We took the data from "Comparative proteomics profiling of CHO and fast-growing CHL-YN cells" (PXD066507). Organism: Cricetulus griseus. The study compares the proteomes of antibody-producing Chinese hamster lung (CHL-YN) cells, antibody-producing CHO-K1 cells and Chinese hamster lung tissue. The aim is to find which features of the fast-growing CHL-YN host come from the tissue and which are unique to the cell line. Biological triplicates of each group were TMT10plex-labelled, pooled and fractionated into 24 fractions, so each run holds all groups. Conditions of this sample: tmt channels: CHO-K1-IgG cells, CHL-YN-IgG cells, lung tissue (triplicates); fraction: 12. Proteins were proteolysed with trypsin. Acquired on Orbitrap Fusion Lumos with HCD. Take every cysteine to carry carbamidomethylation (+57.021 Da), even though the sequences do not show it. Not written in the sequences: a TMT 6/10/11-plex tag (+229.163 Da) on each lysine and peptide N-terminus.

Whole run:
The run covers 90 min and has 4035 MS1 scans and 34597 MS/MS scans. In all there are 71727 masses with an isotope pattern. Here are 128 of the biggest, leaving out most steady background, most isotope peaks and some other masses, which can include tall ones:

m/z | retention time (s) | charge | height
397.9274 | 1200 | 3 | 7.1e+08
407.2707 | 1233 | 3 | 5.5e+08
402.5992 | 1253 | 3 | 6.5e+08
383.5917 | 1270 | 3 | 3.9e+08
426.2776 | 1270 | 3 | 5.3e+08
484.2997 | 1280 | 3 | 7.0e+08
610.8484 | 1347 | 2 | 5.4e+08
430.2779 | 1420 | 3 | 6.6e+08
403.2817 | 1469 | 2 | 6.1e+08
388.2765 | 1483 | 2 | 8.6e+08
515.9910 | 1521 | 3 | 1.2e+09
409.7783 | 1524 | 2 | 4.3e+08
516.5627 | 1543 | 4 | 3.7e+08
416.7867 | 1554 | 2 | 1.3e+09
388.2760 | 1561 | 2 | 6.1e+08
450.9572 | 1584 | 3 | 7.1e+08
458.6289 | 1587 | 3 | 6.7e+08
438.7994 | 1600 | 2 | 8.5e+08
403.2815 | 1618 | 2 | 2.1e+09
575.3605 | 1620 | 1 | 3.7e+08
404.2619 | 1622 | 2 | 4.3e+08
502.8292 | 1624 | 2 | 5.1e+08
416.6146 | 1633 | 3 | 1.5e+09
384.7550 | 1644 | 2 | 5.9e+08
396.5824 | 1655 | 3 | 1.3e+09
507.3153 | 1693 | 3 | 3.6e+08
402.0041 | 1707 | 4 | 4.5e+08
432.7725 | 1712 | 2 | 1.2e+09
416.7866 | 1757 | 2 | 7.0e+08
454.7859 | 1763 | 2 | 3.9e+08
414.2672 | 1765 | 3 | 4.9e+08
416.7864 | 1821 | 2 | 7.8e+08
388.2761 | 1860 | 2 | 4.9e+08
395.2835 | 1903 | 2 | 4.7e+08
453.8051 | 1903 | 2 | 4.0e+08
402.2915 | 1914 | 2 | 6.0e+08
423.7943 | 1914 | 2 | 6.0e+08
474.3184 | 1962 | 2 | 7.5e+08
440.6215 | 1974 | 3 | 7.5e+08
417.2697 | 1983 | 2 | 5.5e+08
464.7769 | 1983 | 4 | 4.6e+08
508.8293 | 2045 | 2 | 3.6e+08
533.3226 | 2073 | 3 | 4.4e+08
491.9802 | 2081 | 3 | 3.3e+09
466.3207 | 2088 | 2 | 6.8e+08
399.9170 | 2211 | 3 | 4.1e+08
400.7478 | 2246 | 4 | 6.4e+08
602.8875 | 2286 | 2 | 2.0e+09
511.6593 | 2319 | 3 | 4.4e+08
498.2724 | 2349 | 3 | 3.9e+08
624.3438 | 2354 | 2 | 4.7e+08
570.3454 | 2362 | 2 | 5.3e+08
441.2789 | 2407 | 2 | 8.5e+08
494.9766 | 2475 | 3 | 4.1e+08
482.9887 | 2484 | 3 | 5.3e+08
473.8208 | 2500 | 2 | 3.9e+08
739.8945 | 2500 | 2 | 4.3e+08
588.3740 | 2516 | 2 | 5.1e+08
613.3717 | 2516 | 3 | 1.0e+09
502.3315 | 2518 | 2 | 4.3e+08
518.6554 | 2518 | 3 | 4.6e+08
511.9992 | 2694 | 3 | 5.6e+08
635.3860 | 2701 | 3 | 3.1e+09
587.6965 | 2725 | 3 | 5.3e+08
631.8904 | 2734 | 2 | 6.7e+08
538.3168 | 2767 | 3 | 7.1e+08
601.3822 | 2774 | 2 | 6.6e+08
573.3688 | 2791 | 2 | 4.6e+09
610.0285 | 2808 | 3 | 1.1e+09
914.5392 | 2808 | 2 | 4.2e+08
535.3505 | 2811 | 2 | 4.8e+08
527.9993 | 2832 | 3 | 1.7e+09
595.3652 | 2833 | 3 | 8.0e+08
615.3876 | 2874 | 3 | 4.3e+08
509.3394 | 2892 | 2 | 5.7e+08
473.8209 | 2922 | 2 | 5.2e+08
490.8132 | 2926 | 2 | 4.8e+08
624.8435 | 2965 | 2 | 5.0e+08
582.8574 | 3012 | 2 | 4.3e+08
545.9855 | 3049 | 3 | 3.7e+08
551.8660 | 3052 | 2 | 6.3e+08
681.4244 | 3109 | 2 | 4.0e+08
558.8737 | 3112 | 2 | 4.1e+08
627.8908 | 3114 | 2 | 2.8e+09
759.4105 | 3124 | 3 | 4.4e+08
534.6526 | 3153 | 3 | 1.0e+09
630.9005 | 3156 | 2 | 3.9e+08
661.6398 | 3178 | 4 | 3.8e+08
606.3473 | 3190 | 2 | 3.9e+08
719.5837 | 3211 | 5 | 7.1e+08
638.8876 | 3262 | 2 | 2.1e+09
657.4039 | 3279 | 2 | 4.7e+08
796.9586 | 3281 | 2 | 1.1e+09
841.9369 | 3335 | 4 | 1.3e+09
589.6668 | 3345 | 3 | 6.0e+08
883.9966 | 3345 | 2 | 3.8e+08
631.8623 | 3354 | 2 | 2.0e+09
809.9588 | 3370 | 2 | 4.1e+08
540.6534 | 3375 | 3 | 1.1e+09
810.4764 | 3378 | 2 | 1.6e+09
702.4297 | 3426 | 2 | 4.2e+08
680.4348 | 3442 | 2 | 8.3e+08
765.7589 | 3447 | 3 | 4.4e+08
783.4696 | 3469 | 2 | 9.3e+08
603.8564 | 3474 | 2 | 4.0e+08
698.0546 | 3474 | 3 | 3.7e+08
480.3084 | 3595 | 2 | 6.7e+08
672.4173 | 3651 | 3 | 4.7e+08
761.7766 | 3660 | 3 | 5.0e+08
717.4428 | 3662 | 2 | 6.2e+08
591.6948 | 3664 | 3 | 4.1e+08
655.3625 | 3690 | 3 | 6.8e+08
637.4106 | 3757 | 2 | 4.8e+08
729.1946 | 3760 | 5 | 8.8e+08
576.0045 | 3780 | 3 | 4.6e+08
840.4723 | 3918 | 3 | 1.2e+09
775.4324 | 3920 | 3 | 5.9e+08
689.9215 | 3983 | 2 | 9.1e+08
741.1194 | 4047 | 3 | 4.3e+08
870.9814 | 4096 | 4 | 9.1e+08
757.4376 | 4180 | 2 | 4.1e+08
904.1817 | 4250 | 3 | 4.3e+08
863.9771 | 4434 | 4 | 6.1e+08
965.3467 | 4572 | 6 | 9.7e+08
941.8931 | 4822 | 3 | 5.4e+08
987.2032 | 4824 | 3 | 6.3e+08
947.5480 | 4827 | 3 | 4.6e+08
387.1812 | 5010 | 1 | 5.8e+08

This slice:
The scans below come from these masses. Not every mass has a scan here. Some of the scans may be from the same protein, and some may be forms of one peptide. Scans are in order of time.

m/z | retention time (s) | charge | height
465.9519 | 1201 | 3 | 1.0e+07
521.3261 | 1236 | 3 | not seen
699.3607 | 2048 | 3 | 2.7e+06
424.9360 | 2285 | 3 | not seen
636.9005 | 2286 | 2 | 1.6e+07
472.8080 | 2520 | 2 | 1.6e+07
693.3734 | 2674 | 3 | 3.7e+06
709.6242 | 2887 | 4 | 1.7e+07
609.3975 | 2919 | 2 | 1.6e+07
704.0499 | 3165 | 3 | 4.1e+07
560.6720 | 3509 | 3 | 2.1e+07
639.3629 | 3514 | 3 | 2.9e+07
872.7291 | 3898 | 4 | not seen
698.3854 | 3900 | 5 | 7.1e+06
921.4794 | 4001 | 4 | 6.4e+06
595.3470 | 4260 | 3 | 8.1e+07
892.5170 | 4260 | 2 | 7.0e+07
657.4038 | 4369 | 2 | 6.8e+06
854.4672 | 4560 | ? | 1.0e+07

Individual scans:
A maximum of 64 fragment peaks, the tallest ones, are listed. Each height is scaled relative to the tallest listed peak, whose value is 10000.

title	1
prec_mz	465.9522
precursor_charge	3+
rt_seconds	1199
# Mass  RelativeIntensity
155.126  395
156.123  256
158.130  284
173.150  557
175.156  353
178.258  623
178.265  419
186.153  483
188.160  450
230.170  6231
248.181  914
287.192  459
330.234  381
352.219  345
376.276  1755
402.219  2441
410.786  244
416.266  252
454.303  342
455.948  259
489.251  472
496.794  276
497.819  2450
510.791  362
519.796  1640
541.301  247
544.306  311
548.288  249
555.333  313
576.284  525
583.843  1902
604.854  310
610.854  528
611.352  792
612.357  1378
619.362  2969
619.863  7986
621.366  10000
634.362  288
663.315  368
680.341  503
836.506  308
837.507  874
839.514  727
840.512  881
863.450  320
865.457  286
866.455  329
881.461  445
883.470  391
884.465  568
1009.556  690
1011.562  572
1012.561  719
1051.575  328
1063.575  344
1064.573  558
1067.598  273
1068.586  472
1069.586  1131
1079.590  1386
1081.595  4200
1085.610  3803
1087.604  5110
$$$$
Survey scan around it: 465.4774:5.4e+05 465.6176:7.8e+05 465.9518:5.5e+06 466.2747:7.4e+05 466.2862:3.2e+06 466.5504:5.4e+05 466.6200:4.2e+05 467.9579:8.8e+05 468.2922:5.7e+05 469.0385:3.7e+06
Identified fragments: y1 at 376.276, y3^2 at 410.786, y4^2 at 454.303, y5^2 at 497.819, y6^2 at 555.333, b1 at 287.192, b2 at 402.219, b3 at 489.251, b4 at 576.284, b5 at 663.315, b6^2 at 510.791, a4 at 548.288, intact tag at 230.170
Putative IDs:
  GDSSSKK (confidence 90%)

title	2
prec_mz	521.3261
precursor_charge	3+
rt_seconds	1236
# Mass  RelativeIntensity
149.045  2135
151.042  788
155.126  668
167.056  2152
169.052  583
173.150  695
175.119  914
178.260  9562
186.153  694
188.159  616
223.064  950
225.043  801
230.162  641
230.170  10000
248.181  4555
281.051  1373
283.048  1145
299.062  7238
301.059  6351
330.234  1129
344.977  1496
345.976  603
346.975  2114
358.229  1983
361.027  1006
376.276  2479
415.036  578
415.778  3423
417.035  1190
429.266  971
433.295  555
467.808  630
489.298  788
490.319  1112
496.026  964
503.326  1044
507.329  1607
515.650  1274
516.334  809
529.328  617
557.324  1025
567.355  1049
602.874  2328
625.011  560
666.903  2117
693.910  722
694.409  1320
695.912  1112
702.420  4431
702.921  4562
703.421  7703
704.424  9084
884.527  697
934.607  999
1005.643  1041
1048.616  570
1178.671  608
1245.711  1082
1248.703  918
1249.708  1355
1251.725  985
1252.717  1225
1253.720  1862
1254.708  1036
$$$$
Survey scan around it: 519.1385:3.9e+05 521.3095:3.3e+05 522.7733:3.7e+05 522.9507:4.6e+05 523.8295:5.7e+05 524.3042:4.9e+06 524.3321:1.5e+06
Identified fragments: y1 at 376.276, y5 at 934.607, y5^2 at 467.808, y6 at 1005.643, y6^2 at 503.326, y7^2 at 567.355, y8^2 at 602.874, b1 at 358.229, b2 at 429.266, b3 at 557.324, a1 at 330.234, a3 at 529.328, p-NH3^3 at 515.650, intact tag at 230.170
Putative IDs:
  QAQAGGSKK (confidence 90%)

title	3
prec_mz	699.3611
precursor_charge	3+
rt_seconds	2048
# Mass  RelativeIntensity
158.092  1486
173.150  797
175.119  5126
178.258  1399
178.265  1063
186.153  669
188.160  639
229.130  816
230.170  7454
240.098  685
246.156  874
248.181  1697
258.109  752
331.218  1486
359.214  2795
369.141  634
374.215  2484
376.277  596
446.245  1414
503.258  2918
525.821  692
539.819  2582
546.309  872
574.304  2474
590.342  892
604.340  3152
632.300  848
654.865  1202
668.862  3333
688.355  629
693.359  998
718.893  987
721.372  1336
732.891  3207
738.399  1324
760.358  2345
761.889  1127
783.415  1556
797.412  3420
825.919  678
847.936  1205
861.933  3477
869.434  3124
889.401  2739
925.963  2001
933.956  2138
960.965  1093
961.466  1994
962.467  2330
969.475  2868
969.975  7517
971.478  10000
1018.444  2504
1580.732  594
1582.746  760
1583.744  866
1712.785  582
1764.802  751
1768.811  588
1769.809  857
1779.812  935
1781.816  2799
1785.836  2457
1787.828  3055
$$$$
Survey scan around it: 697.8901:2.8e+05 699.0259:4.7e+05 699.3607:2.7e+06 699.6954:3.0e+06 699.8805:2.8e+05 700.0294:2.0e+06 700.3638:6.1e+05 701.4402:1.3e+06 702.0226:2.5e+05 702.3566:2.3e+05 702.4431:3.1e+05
Identified fragments: y1 at 175.119, y2 at 246.156, y3 at 374.215, y4 at 503.258, y5 at 632.300, y6 at 760.358, y7 at 889.401, y8 at 1018.444, y9^2 at 688.355, y10^2 at 761.889, y11^2 at 825.919, y12^2 at 869.434, b1 at 359.214, b2 at 446.245, b3 at 574.304, b4 at 721.372, b5^2 at 539.819, b6^2 at 604.340, b7^2 at 668.862, b8^2 at 732.891, b9^2 at 797.412, b10^2 at 861.933, b11^2 at 925.963, y1-NH3 at 158.092, y2-NH3 at 229.130, a1 at 331.218, a3 at 546.309, p-H2O^3 at 693.359, int. EQ-H2O at 240.098, int. EQ at 258.109, intact tag at 230.170
Putative IDs:
  ESQFKEEQEEQAR (confidence 99%)

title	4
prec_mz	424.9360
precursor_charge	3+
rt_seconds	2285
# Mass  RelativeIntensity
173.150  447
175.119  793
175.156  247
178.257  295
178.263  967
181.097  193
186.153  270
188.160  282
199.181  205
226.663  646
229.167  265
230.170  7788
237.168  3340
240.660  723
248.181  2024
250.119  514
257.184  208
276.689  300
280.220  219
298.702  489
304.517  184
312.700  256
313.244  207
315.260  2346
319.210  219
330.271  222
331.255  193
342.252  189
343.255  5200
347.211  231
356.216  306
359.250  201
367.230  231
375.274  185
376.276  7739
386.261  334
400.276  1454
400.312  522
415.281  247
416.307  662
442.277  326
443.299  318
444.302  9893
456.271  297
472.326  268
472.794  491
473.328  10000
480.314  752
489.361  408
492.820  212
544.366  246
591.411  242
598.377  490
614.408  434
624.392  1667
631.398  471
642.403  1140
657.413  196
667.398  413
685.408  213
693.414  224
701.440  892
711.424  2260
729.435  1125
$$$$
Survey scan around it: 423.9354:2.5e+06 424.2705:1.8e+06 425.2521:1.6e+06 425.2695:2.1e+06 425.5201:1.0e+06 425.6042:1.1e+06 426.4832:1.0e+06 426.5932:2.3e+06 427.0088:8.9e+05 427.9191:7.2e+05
Identified fragments: y1 at 376.276, y2 at 473.328, y2^2 at 237.168, y3 at 544.366, y4 at 631.398, b1 at 343.255, b2 at 444.302, b4 at 642.403, b5 at 729.435, y1-NH3 at 359.250, b4-H2O at 624.392, b5-H2O at 711.424, a1 at 315.260, a2 at 416.307, a4 at 614.408, a5 at 701.440, intact tag at 230.170
Putative IDs:
  ITPTSAPK (confidence 99%)

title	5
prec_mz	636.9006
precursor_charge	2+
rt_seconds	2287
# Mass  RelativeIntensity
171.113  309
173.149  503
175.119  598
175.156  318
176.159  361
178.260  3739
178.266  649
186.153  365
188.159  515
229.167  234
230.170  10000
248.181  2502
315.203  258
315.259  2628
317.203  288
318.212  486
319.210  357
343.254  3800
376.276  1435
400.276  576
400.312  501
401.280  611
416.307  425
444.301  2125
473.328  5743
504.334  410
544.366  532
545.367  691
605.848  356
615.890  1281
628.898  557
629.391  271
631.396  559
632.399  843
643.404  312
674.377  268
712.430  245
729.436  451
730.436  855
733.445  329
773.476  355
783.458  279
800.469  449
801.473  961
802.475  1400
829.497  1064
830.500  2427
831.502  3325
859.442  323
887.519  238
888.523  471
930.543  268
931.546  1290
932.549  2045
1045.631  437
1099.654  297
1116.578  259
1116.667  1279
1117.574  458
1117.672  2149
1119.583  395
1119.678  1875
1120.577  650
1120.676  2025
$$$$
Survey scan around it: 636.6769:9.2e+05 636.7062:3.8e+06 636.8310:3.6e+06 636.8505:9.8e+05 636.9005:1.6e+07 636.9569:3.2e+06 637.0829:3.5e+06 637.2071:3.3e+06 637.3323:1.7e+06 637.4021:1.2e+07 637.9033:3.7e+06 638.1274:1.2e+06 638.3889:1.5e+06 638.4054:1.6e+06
The same neutral mass as scan 4, in a different charge state and at about the same time. The peaks in common include that scan's b1, b2, b5, y1, y2, y3 and y4.
Identified fragments: y1 at 376.276, y2 at 473.328, y3 at 544.366, y4 at 631.396, y6 at 829.497, y7 at 930.543, b1 at 343.254, b2 at 444.301, b5 at 729.436, b6 at 800.469, a1 at 315.259, a2 at 416.307, intact tag at 230.170
Putative IDs:
  ITPTSAPK (confidence 99%)

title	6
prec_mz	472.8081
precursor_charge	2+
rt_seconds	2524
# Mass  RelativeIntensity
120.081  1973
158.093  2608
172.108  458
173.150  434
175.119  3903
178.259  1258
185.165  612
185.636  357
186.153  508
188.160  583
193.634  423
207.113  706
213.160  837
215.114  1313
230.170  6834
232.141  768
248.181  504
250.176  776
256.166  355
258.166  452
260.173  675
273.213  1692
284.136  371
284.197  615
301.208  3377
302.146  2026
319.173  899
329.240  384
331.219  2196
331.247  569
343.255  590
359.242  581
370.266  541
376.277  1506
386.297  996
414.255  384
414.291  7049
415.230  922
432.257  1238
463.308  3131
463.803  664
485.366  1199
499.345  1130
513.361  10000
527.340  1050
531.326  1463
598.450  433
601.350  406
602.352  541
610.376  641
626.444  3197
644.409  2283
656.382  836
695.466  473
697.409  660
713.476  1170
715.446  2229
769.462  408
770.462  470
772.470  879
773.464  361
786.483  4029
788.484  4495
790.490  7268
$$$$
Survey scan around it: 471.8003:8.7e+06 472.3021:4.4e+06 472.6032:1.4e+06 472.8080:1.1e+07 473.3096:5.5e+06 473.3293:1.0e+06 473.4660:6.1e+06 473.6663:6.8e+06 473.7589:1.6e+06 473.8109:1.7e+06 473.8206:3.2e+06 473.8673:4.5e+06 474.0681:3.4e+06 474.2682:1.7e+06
Identified fragments: y1 at 175.119, y2 at 232.141, y3 at 319.173, y4 at 432.257, y5 at 531.326, y6 at 644.409, b1 at 301.208, b2 at 414.291, b3 at 513.361, b4 at 626.444, b5 at 713.476, y1-NH3 at 158.093, y2-NH3 at 215.114, y3-NH3 at 302.146, y4-NH3 at 415.230, b5-H2O at 695.466, a1 at 273.213, a2 at 386.297, a3 at 485.366, a4 at 598.450, p-H2O^2 at 463.803, int. LV-CO at 185.165, int. LV at 213.160, intact tag at 230.170
Putative IDs:
  ALVISGR (confidence 99%)

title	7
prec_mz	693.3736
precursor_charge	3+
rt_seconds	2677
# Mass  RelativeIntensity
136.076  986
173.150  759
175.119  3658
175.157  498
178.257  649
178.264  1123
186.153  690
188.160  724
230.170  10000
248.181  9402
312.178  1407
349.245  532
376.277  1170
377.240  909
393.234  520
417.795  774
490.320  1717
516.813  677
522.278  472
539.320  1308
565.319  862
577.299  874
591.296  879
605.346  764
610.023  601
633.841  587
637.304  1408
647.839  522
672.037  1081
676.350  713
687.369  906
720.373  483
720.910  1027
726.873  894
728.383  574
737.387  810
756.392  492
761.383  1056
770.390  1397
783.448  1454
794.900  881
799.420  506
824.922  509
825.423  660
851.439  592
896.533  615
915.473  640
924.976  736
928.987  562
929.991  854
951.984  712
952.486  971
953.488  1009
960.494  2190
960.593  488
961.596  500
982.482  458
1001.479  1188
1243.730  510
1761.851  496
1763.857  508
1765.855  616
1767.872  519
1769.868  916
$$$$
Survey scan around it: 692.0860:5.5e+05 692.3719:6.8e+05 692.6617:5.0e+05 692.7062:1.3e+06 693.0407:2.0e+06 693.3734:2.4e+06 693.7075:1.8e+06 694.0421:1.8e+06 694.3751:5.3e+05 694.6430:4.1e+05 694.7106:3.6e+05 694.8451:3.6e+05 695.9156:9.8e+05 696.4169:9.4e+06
Identified fragments: y1 at 376.277, y2 at 490.320, y3 at 605.346, y4 at 720.373, y5^2 at 539.320, y11^2 at 851.439, b1 at 377.240, b3 at 565.319, b4 at 728.383, b5 at 799.420, b7 at 1001.479, b9^2 at 737.387, b10^2 at 794.900, a1 at 349.245, p-H2O^3 at 687.369, Y immonium at 136.076, intact tag at 230.170
Putative IDs:
  FSTYASDKDDNK (confidence 99%)

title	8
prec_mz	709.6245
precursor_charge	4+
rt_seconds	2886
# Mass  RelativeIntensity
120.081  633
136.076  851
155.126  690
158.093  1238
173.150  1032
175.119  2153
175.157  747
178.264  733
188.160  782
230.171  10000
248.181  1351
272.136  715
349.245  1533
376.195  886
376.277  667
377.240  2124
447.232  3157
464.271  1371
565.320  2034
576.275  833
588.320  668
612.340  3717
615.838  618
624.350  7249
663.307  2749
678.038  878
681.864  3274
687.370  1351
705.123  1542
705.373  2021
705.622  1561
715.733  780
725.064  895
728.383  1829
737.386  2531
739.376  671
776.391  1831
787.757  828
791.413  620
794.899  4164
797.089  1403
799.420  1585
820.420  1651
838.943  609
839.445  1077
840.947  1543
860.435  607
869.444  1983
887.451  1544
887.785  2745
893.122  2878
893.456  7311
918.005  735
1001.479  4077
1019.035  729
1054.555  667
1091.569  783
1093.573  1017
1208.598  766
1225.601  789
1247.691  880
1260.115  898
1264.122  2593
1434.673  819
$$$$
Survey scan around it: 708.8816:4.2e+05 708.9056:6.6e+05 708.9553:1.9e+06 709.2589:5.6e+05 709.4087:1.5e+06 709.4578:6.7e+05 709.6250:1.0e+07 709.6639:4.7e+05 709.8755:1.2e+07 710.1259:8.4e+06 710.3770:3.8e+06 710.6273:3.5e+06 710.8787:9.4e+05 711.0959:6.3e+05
Against scan 7, this peptide measures about 757.37 Da heavier. Recurring here: that scan's b1, b3, b4, b5, b7, b9^2 and b10^2. Moved by the same mass, divided by the ion's charge: scan 7's y2 to 1247.691 (y10 here), y5^2 to 918.005 (y13^2 here).
Identified fragments: y1 at 175.119, y4 at 376.195, y5 at 447.232, y6 at 576.275, y7 at 663.307, y8 at 776.391, y10 at 1247.691, y10^2 at 624.350, y11^2 at 681.864, y12^2 at 739.376, y13^2 at 918.005, y13^3 at 612.340, y15^2 at 1019.035, y16^2 at 1054.555, y18^3 at 791.413, y19^3 at 820.420, b1 at 377.240, b2 at 464.271, b3 at 565.320, b4 at 728.383, b5 at 799.420, b7 at 1001.479, b9^2 at 737.386, b10^2 at 794.899, b12^3 at 687.370, b13^3 at 725.064, b15^3 at 797.089, b19^3 at 887.785, y1-NH3 at 158.093, y3-NH3 at 272.136, y10-NH3^2 at 615.838, a1 at 349.245, p-H2O^4 at 705.123, p-NH3^4 at 705.373, int. DKD at 588.320, F immonium at 120.081, Y immonium at 136.076, intact tag at 230.171, p-NH3^4 13C at 705.622
Putative IDs:
  FSTYASDKDDNKLSEASGGR (confidence 99%)

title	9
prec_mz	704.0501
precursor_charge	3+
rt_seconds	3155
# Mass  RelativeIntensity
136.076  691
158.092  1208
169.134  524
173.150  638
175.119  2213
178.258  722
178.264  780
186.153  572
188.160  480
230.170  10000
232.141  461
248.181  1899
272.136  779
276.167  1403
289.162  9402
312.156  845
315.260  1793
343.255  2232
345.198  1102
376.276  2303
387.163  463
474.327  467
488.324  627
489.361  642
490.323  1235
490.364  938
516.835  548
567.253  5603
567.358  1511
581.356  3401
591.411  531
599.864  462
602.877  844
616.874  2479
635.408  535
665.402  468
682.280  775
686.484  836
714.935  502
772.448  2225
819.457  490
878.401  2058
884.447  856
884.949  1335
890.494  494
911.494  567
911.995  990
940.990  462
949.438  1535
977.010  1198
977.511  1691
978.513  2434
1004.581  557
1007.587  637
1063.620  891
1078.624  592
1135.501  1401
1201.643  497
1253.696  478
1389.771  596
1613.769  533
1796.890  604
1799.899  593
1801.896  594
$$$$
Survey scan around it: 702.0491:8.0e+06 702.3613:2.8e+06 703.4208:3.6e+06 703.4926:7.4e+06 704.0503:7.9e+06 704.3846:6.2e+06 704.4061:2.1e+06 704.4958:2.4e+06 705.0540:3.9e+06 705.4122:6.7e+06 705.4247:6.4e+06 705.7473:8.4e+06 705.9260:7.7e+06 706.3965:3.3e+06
Identified fragments: y1 at 175.119, y2 at 232.141, y3 at 289.162, y5 at 567.253, y6 at 682.280, y8 at 878.401, y9 at 949.438, y11 at 1135.501, y14^2 at 884.447, b1 at 343.255, b2 at 490.323, b4^2 at 488.324, b5^2 at 516.835, b6^2 at 581.356, b7^2 at 616.874, b8^2 at 665.402, b9^2 at 714.935, b10^2 at 772.448, b12^2 at 911.494, y1-NH3 at 158.092, y3-NH3 at 272.136, y4-NH3 at 387.163, a1 at 315.260, int. PVD at 312.156, Y immonium at 136.076, intact tag at 230.170, y14^2 13C at 884.949, b12^2 13C at 911.995
Putative IDs:
  IFQKGEAPVDYDGGR (confidence 99%)

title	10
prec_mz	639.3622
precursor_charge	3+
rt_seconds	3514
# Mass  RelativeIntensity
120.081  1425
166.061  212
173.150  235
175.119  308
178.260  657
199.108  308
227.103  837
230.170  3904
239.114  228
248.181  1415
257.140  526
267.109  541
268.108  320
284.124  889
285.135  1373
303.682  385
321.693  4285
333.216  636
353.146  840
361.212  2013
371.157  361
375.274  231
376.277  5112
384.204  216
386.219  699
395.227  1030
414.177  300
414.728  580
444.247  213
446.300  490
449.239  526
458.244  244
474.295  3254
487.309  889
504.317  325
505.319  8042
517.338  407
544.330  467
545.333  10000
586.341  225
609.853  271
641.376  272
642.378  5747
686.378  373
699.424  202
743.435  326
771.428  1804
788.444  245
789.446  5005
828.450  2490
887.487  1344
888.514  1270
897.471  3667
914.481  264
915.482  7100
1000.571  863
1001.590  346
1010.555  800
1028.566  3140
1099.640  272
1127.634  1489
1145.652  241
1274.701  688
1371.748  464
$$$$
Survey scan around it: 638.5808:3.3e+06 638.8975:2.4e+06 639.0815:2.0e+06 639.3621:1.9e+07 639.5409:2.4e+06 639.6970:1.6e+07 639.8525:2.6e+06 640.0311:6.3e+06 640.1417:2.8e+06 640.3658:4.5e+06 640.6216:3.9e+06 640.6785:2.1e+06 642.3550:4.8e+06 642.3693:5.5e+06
Identified fragments: y1 at 376.277, y2 at 505.319, y3^2 at 321.693, y4 at 789.446, y4^2 at 395.227, y5 at 888.514, y6 at 1001.590, y8 at 1145.652, y10 at 1371.748, y10^2 at 686.378, b1 at 361.212, b2 at 474.295, b3 at 545.333, b5 at 771.428, b6 at 828.450, b7 at 915.482, b8 at 1028.566, b9 at 1127.634, b10 at 1274.701, y2-H2O at 487.309, y4-H2O^2 at 386.219, b7-H2O at 897.471, b8-H2O at 1010.555, a1 at 333.216, a2 at 446.300, a3 at 517.338, a5 at 743.435, a7 at 887.487, a8 at 1000.571, a9 at 1099.640, int. PE-CO at 199.108, int. PE at 227.103, int. HE-CO at 239.114, int. FH-CO at 257.140, int. HE at 267.109, int. PEG at 284.124, int. FH at 285.135, int. PEGS at 371.157, int. VFH at 384.204, int. FHE at 414.177, F immonium at 120.081, intact tag at 230.170
Putative IDs:
  MIAPEGSLVFHEK (confidence 99%)

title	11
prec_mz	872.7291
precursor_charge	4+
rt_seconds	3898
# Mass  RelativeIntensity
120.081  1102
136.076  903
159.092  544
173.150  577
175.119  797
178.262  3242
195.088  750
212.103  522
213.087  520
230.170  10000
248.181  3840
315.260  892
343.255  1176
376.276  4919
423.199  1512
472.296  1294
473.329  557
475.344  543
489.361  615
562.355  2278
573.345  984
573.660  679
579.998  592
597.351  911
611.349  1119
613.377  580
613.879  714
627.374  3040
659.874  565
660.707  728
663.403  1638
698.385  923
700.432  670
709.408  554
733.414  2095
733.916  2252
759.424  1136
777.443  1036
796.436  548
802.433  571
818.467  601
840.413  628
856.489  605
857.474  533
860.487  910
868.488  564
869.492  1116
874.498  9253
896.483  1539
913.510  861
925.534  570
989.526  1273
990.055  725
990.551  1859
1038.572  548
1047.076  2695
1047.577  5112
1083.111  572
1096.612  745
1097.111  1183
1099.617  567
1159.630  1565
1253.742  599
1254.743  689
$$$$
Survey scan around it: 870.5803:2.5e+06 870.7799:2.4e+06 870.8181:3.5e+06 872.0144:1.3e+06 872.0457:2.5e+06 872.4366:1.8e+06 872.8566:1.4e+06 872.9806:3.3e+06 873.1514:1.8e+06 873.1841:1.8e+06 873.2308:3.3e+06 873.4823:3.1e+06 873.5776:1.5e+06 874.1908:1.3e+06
Identified fragments: y1 at 376.276, y2 at 562.355, y3 at 663.403, y4 at 777.443, y5 at 874.498, y6 at 989.526, y8 at 1159.630, y10^2 at 698.385, b1 at 343.255, b2 at 472.296, b3 at 573.345, b4 at 759.424, b5 at 896.483, b6 at 1253.742, b6^2 at 627.374, b8^2 at 733.414, b10^2 at 818.467, b12^2 at 925.534, b13^2 at 990.055, b14^2 at 1047.076, b15^2 at 1096.612, y5-H2O at 856.489, y5-NH3 at 857.474, b14-NH3^2 at 1038.572, a1 at 315.260, a5 at 868.488, int. HG at 195.088, int. PN at 212.103, int. PD at 213.087, int. HGLD at 423.199, W immonium at 159.092, intact tag at 230.170, b8^2 13C at 733.916, b14^2 13C at 1047.577, b15^2 13C at 1097.111, b6 13C at 1254.743
Putative IDs:
  IETWHKPDLGTLENVHGLDPNTWK (confidence 99%)

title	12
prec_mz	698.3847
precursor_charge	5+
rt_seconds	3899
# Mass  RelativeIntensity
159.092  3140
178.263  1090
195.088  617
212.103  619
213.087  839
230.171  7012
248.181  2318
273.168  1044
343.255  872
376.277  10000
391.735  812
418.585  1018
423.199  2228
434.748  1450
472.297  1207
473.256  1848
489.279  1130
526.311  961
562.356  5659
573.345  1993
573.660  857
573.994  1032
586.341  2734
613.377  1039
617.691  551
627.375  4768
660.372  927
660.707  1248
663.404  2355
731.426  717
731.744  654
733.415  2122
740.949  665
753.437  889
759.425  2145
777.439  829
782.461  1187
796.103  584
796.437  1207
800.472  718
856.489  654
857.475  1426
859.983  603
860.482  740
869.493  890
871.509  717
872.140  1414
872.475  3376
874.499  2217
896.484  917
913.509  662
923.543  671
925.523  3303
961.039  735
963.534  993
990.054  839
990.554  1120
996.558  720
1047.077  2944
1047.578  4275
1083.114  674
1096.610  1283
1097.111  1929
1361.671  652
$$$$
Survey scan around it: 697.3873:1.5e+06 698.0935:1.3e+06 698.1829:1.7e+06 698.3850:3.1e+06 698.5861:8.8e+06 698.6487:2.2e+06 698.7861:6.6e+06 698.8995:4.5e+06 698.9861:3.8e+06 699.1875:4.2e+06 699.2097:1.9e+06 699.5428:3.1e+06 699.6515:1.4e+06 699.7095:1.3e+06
Same neutral mass as scan 11, at another charge and at about the same time. Shared peaks include scan 11's b8^2, b13^2, b14^2, b15^2, y1, y2, y3 and y5.
Identified fragments: y1 at 376.277, y2 at 562.356, y3 at 663.404, y5 at 874.499, b1 at 343.255, b2 at 472.297, b3 at 573.345, b4 at 759.425, b5 at 896.484, b6^2 at 627.375, b6^3 at 418.585, b8^2 at 733.415, b8^3 at 489.279, b13^2 at 990.054, b13^3 at 660.372, b14^2 at 1047.077, b15^2 at 1096.610, b17^3 at 796.103, b19^3 at 872.140, y2-NH3^2 at 273.168, y5-H2O at 856.489, y5-NH3 at 857.475, b11-H2O^2 at 859.983, b11-NH3^2 at 860.482, a4 at 731.426, int. HG at 195.088, int. PN at 212.103, int. PD at 213.087, int. HGLD at 423.199, W immonium at 159.092, intact tag at 230.171, b13^3 13C at 660.707, b17^3 13C at 796.437, b19^3 13C at 872.475, b13^2 13C at 990.554, b14^2 13C at 1047.578, b15^2 13C at 1097.111
Putative IDs:
  IETWHKPDLGTLENVHGLDPNTWK (confidence 99%)

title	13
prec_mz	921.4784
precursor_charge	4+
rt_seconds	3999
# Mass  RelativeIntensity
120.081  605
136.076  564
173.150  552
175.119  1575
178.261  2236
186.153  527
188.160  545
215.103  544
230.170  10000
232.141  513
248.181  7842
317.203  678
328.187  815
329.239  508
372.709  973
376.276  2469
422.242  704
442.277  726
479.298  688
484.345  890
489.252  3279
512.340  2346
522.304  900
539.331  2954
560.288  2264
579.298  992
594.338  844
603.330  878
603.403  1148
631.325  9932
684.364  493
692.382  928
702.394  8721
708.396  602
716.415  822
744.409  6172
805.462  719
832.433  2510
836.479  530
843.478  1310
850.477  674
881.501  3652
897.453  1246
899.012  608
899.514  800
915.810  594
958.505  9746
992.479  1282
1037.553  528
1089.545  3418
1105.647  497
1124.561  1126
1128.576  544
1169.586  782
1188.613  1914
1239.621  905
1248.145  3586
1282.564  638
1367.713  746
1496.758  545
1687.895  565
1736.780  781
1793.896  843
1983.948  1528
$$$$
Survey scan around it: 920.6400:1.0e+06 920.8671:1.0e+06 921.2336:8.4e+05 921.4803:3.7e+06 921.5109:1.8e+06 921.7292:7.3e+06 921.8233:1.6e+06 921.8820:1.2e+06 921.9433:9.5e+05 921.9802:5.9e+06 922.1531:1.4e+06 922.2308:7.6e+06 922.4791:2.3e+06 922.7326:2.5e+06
Identified fragments: none
Putative IDs: unassigned

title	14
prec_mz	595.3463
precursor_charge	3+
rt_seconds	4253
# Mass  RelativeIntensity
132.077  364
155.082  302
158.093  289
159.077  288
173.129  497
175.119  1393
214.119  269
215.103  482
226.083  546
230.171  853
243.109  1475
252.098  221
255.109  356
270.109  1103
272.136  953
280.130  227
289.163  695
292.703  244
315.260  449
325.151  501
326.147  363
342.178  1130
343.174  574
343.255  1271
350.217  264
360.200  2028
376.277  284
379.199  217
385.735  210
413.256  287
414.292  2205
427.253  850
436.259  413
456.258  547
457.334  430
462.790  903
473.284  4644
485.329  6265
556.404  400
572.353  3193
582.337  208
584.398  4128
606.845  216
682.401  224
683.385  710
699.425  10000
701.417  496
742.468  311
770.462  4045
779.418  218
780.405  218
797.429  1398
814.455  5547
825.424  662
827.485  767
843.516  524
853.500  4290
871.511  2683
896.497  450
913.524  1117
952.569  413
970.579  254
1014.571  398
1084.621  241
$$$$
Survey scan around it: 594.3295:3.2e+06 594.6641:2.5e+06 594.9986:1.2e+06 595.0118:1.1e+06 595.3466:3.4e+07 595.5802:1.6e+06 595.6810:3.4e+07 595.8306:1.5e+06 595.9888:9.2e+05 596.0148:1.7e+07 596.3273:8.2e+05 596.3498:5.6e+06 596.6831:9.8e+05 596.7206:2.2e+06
Identified fragments: y1 at 175.119, y2 at 289.163, y3 at 360.200, y4 at 473.284, y5 at 572.353, y7 at 814.455, y8 at 913.524, y9 at 1014.571, b1 at 343.255, b2 at 414.292, b3 at 485.329, b4 at 584.398, b5 at 699.425, b6 at 770.462, b7 at 871.511, b8 at 970.579, b9 at 1084.621, y1-NH3 at 158.093, y2-NH3 at 272.136, y3-NH3 at 343.174, y4-NH3 at 456.258, y6-NH3 at 683.385, y7-NH3 at 797.429, y8-NH3 at 896.497, b7-H2O at 853.500, b8-H2O at 952.569, a1 at 315.260, a3 at 457.334, a4 at 556.404, a6 at 742.468, a7 at 843.516, int. VN at 214.119, int. VD at 215.103, int. NQ at 243.109, int. VNQ at 342.178, intact tag at 230.171
Putative IDs:
  LAAVDATVNQVLANR (confidence 99%)

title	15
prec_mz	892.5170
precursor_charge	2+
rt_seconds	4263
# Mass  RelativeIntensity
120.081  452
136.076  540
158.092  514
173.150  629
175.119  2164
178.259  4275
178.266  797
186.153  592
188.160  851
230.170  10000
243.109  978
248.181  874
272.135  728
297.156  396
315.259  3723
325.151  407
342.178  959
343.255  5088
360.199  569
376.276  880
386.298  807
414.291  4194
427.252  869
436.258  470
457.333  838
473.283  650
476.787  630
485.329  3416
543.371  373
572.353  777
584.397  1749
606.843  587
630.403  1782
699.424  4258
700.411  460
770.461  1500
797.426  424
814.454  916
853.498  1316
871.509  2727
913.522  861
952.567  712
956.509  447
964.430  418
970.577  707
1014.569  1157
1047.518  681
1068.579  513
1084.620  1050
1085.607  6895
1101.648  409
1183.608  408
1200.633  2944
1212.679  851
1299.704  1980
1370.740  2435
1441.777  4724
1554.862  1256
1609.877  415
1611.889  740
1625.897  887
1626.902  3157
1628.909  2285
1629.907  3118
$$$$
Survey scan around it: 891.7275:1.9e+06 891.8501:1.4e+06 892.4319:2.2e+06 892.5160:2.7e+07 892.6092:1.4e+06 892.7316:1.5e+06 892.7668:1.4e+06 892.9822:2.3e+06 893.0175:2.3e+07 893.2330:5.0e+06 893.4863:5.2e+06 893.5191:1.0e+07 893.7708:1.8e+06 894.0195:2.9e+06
The same neutral mass as scan 14, in a different charge state and at about the same time. The peaks in common include that scan's b9, y1, y3, y4, y5, y7, y8 and y9.
Identified fragments: y1 at 175.119, y3 at 360.199, y4 at 473.283, y5 at 572.353, y6 at 700.411, y7 at 814.454, y8 at 913.522, y9 at 1014.569, y10 at 1085.607, y11 at 1200.633, y12 at 1299.704, y13 at 1370.740, y14 at 1441.777, b1 at 343.255, b2 at 414.291, b3 at 485.329, b4 at 584.397, b5 at 699.424, b6 at 770.461, b7 at 871.509, b8 at 970.577, b9 at 1084.620, b10 at 1212.679, y1-NH3 at 158.092, y2-NH3 at 272.135, y7-NH3 at 797.426, y10-NH3 at 1068.579, y11-NH3 at 1183.608, b7-H2O at 853.498, b8-H2O at 952.567, a1 at 315.259, a2 at 386.298, a3 at 457.333, int. NQ at 243.109, int. VNQ at 342.178, intact tag at 230.170
Putative IDs:
  LAAVDATVNQVLANR (confidence 99%)

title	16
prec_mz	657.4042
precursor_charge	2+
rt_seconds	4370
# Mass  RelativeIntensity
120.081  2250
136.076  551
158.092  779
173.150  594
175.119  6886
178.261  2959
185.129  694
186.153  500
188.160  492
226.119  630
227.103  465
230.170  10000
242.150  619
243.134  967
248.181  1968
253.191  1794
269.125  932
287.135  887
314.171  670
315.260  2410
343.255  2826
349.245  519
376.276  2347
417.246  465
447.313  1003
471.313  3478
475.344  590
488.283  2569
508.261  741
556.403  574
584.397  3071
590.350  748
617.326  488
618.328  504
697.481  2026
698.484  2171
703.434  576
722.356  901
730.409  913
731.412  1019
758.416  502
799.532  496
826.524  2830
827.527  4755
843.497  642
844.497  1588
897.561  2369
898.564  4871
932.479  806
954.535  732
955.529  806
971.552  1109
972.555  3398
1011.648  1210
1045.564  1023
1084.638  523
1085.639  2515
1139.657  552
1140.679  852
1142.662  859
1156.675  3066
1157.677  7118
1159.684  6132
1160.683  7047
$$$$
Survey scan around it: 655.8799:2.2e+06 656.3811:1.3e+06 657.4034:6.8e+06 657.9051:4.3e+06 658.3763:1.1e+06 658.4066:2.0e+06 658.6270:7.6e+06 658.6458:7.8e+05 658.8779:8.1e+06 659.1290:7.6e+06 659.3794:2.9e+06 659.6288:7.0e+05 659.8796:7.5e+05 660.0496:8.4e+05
Identified fragments: y1 at 175.119, y3 at 417.246, y4 at 488.283, y5 at 617.326, y6 at 730.409, y7 at 843.497, y8 at 971.552, b1 at 343.255, b2 at 471.313, b3 at 584.397, b4 at 697.481, b5 at 826.524, b6 at 897.561, y1-NH3 at 158.092, y2-NH3 at 287.135, a1 at 315.260, a3 at 556.403, int. LEA at 314.171, intact tag at 230.170
Putative IDs:
  LQLLEALER (confidence 99%)

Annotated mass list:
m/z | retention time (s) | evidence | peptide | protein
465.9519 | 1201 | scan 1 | GDSSSKK | Pdia6
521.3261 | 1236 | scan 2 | QAQAGGSKK | Zc3h15
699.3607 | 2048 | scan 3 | ESQFKEEQEEQAR | Laminin subunit beta-1 (A0A061I094)
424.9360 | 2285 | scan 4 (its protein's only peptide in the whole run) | ITPTSAPK | Vapb (rests on one peptide)
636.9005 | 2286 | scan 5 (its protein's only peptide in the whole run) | ITPTSAPK | Vapb (rests on one peptide)
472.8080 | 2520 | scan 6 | ALVISGR | Zc3h15
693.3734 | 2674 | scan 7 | FSTYASDKDDNK | Zc3h15
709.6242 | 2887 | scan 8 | FSTYASDKDDNKLSEASGGR | Zc3h15
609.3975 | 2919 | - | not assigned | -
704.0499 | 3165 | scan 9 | IFQKGEAPVDYDGGR | Pdia6
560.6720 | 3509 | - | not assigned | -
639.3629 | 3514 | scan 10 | MIAPEGSLVFHEK | Pitpnb
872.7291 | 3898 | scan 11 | IETWHKPDLGTLENVHGLDPNTWK | Pitpnb
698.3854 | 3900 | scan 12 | IETWHKPDLGTLENVHGLDPNTWK | Pitpnb
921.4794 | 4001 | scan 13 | not assigned | -
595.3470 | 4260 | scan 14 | LAAVDATVNQVLANR | Pdia6
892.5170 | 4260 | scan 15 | LAAVDATVNQVLANR | Pdia6
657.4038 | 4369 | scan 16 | LQLLEALER | Laminin subunit beta-1 (A0A061I094)
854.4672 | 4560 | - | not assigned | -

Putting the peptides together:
- Scans 1, 9, 14 and 15: 3 peptides of Protein disulfide-isomerase A6 (Pdia6, A0A8C2MCQ6). These scans cover residues 159-165, 222-236 and 247-261 of its 445 residues.
- Scans 2, 6, 7 and 8: 4 peptides of Zinc finger CCCH domain-containing protein 15 (Zc3h15, A0A3L7HGA2). These scans cover residues 6-14, 286-292 and 355-374 of its 426 residues.
- Scans 3 and 16: 2 peptides of Laminin subunit beta-1 (H671_5g13632, A0A061I094). These scans cover residues 1438-1450 and 1811-1819 of its 1860 residues.
- Scans 10, 11 and 12: 2 peptides of Phosphatidylinositol transfer protein beta isoform (Pitpnb, A0A8C2LMD0). These scans cover residues 74-86 and 111-134 of its 272 residues.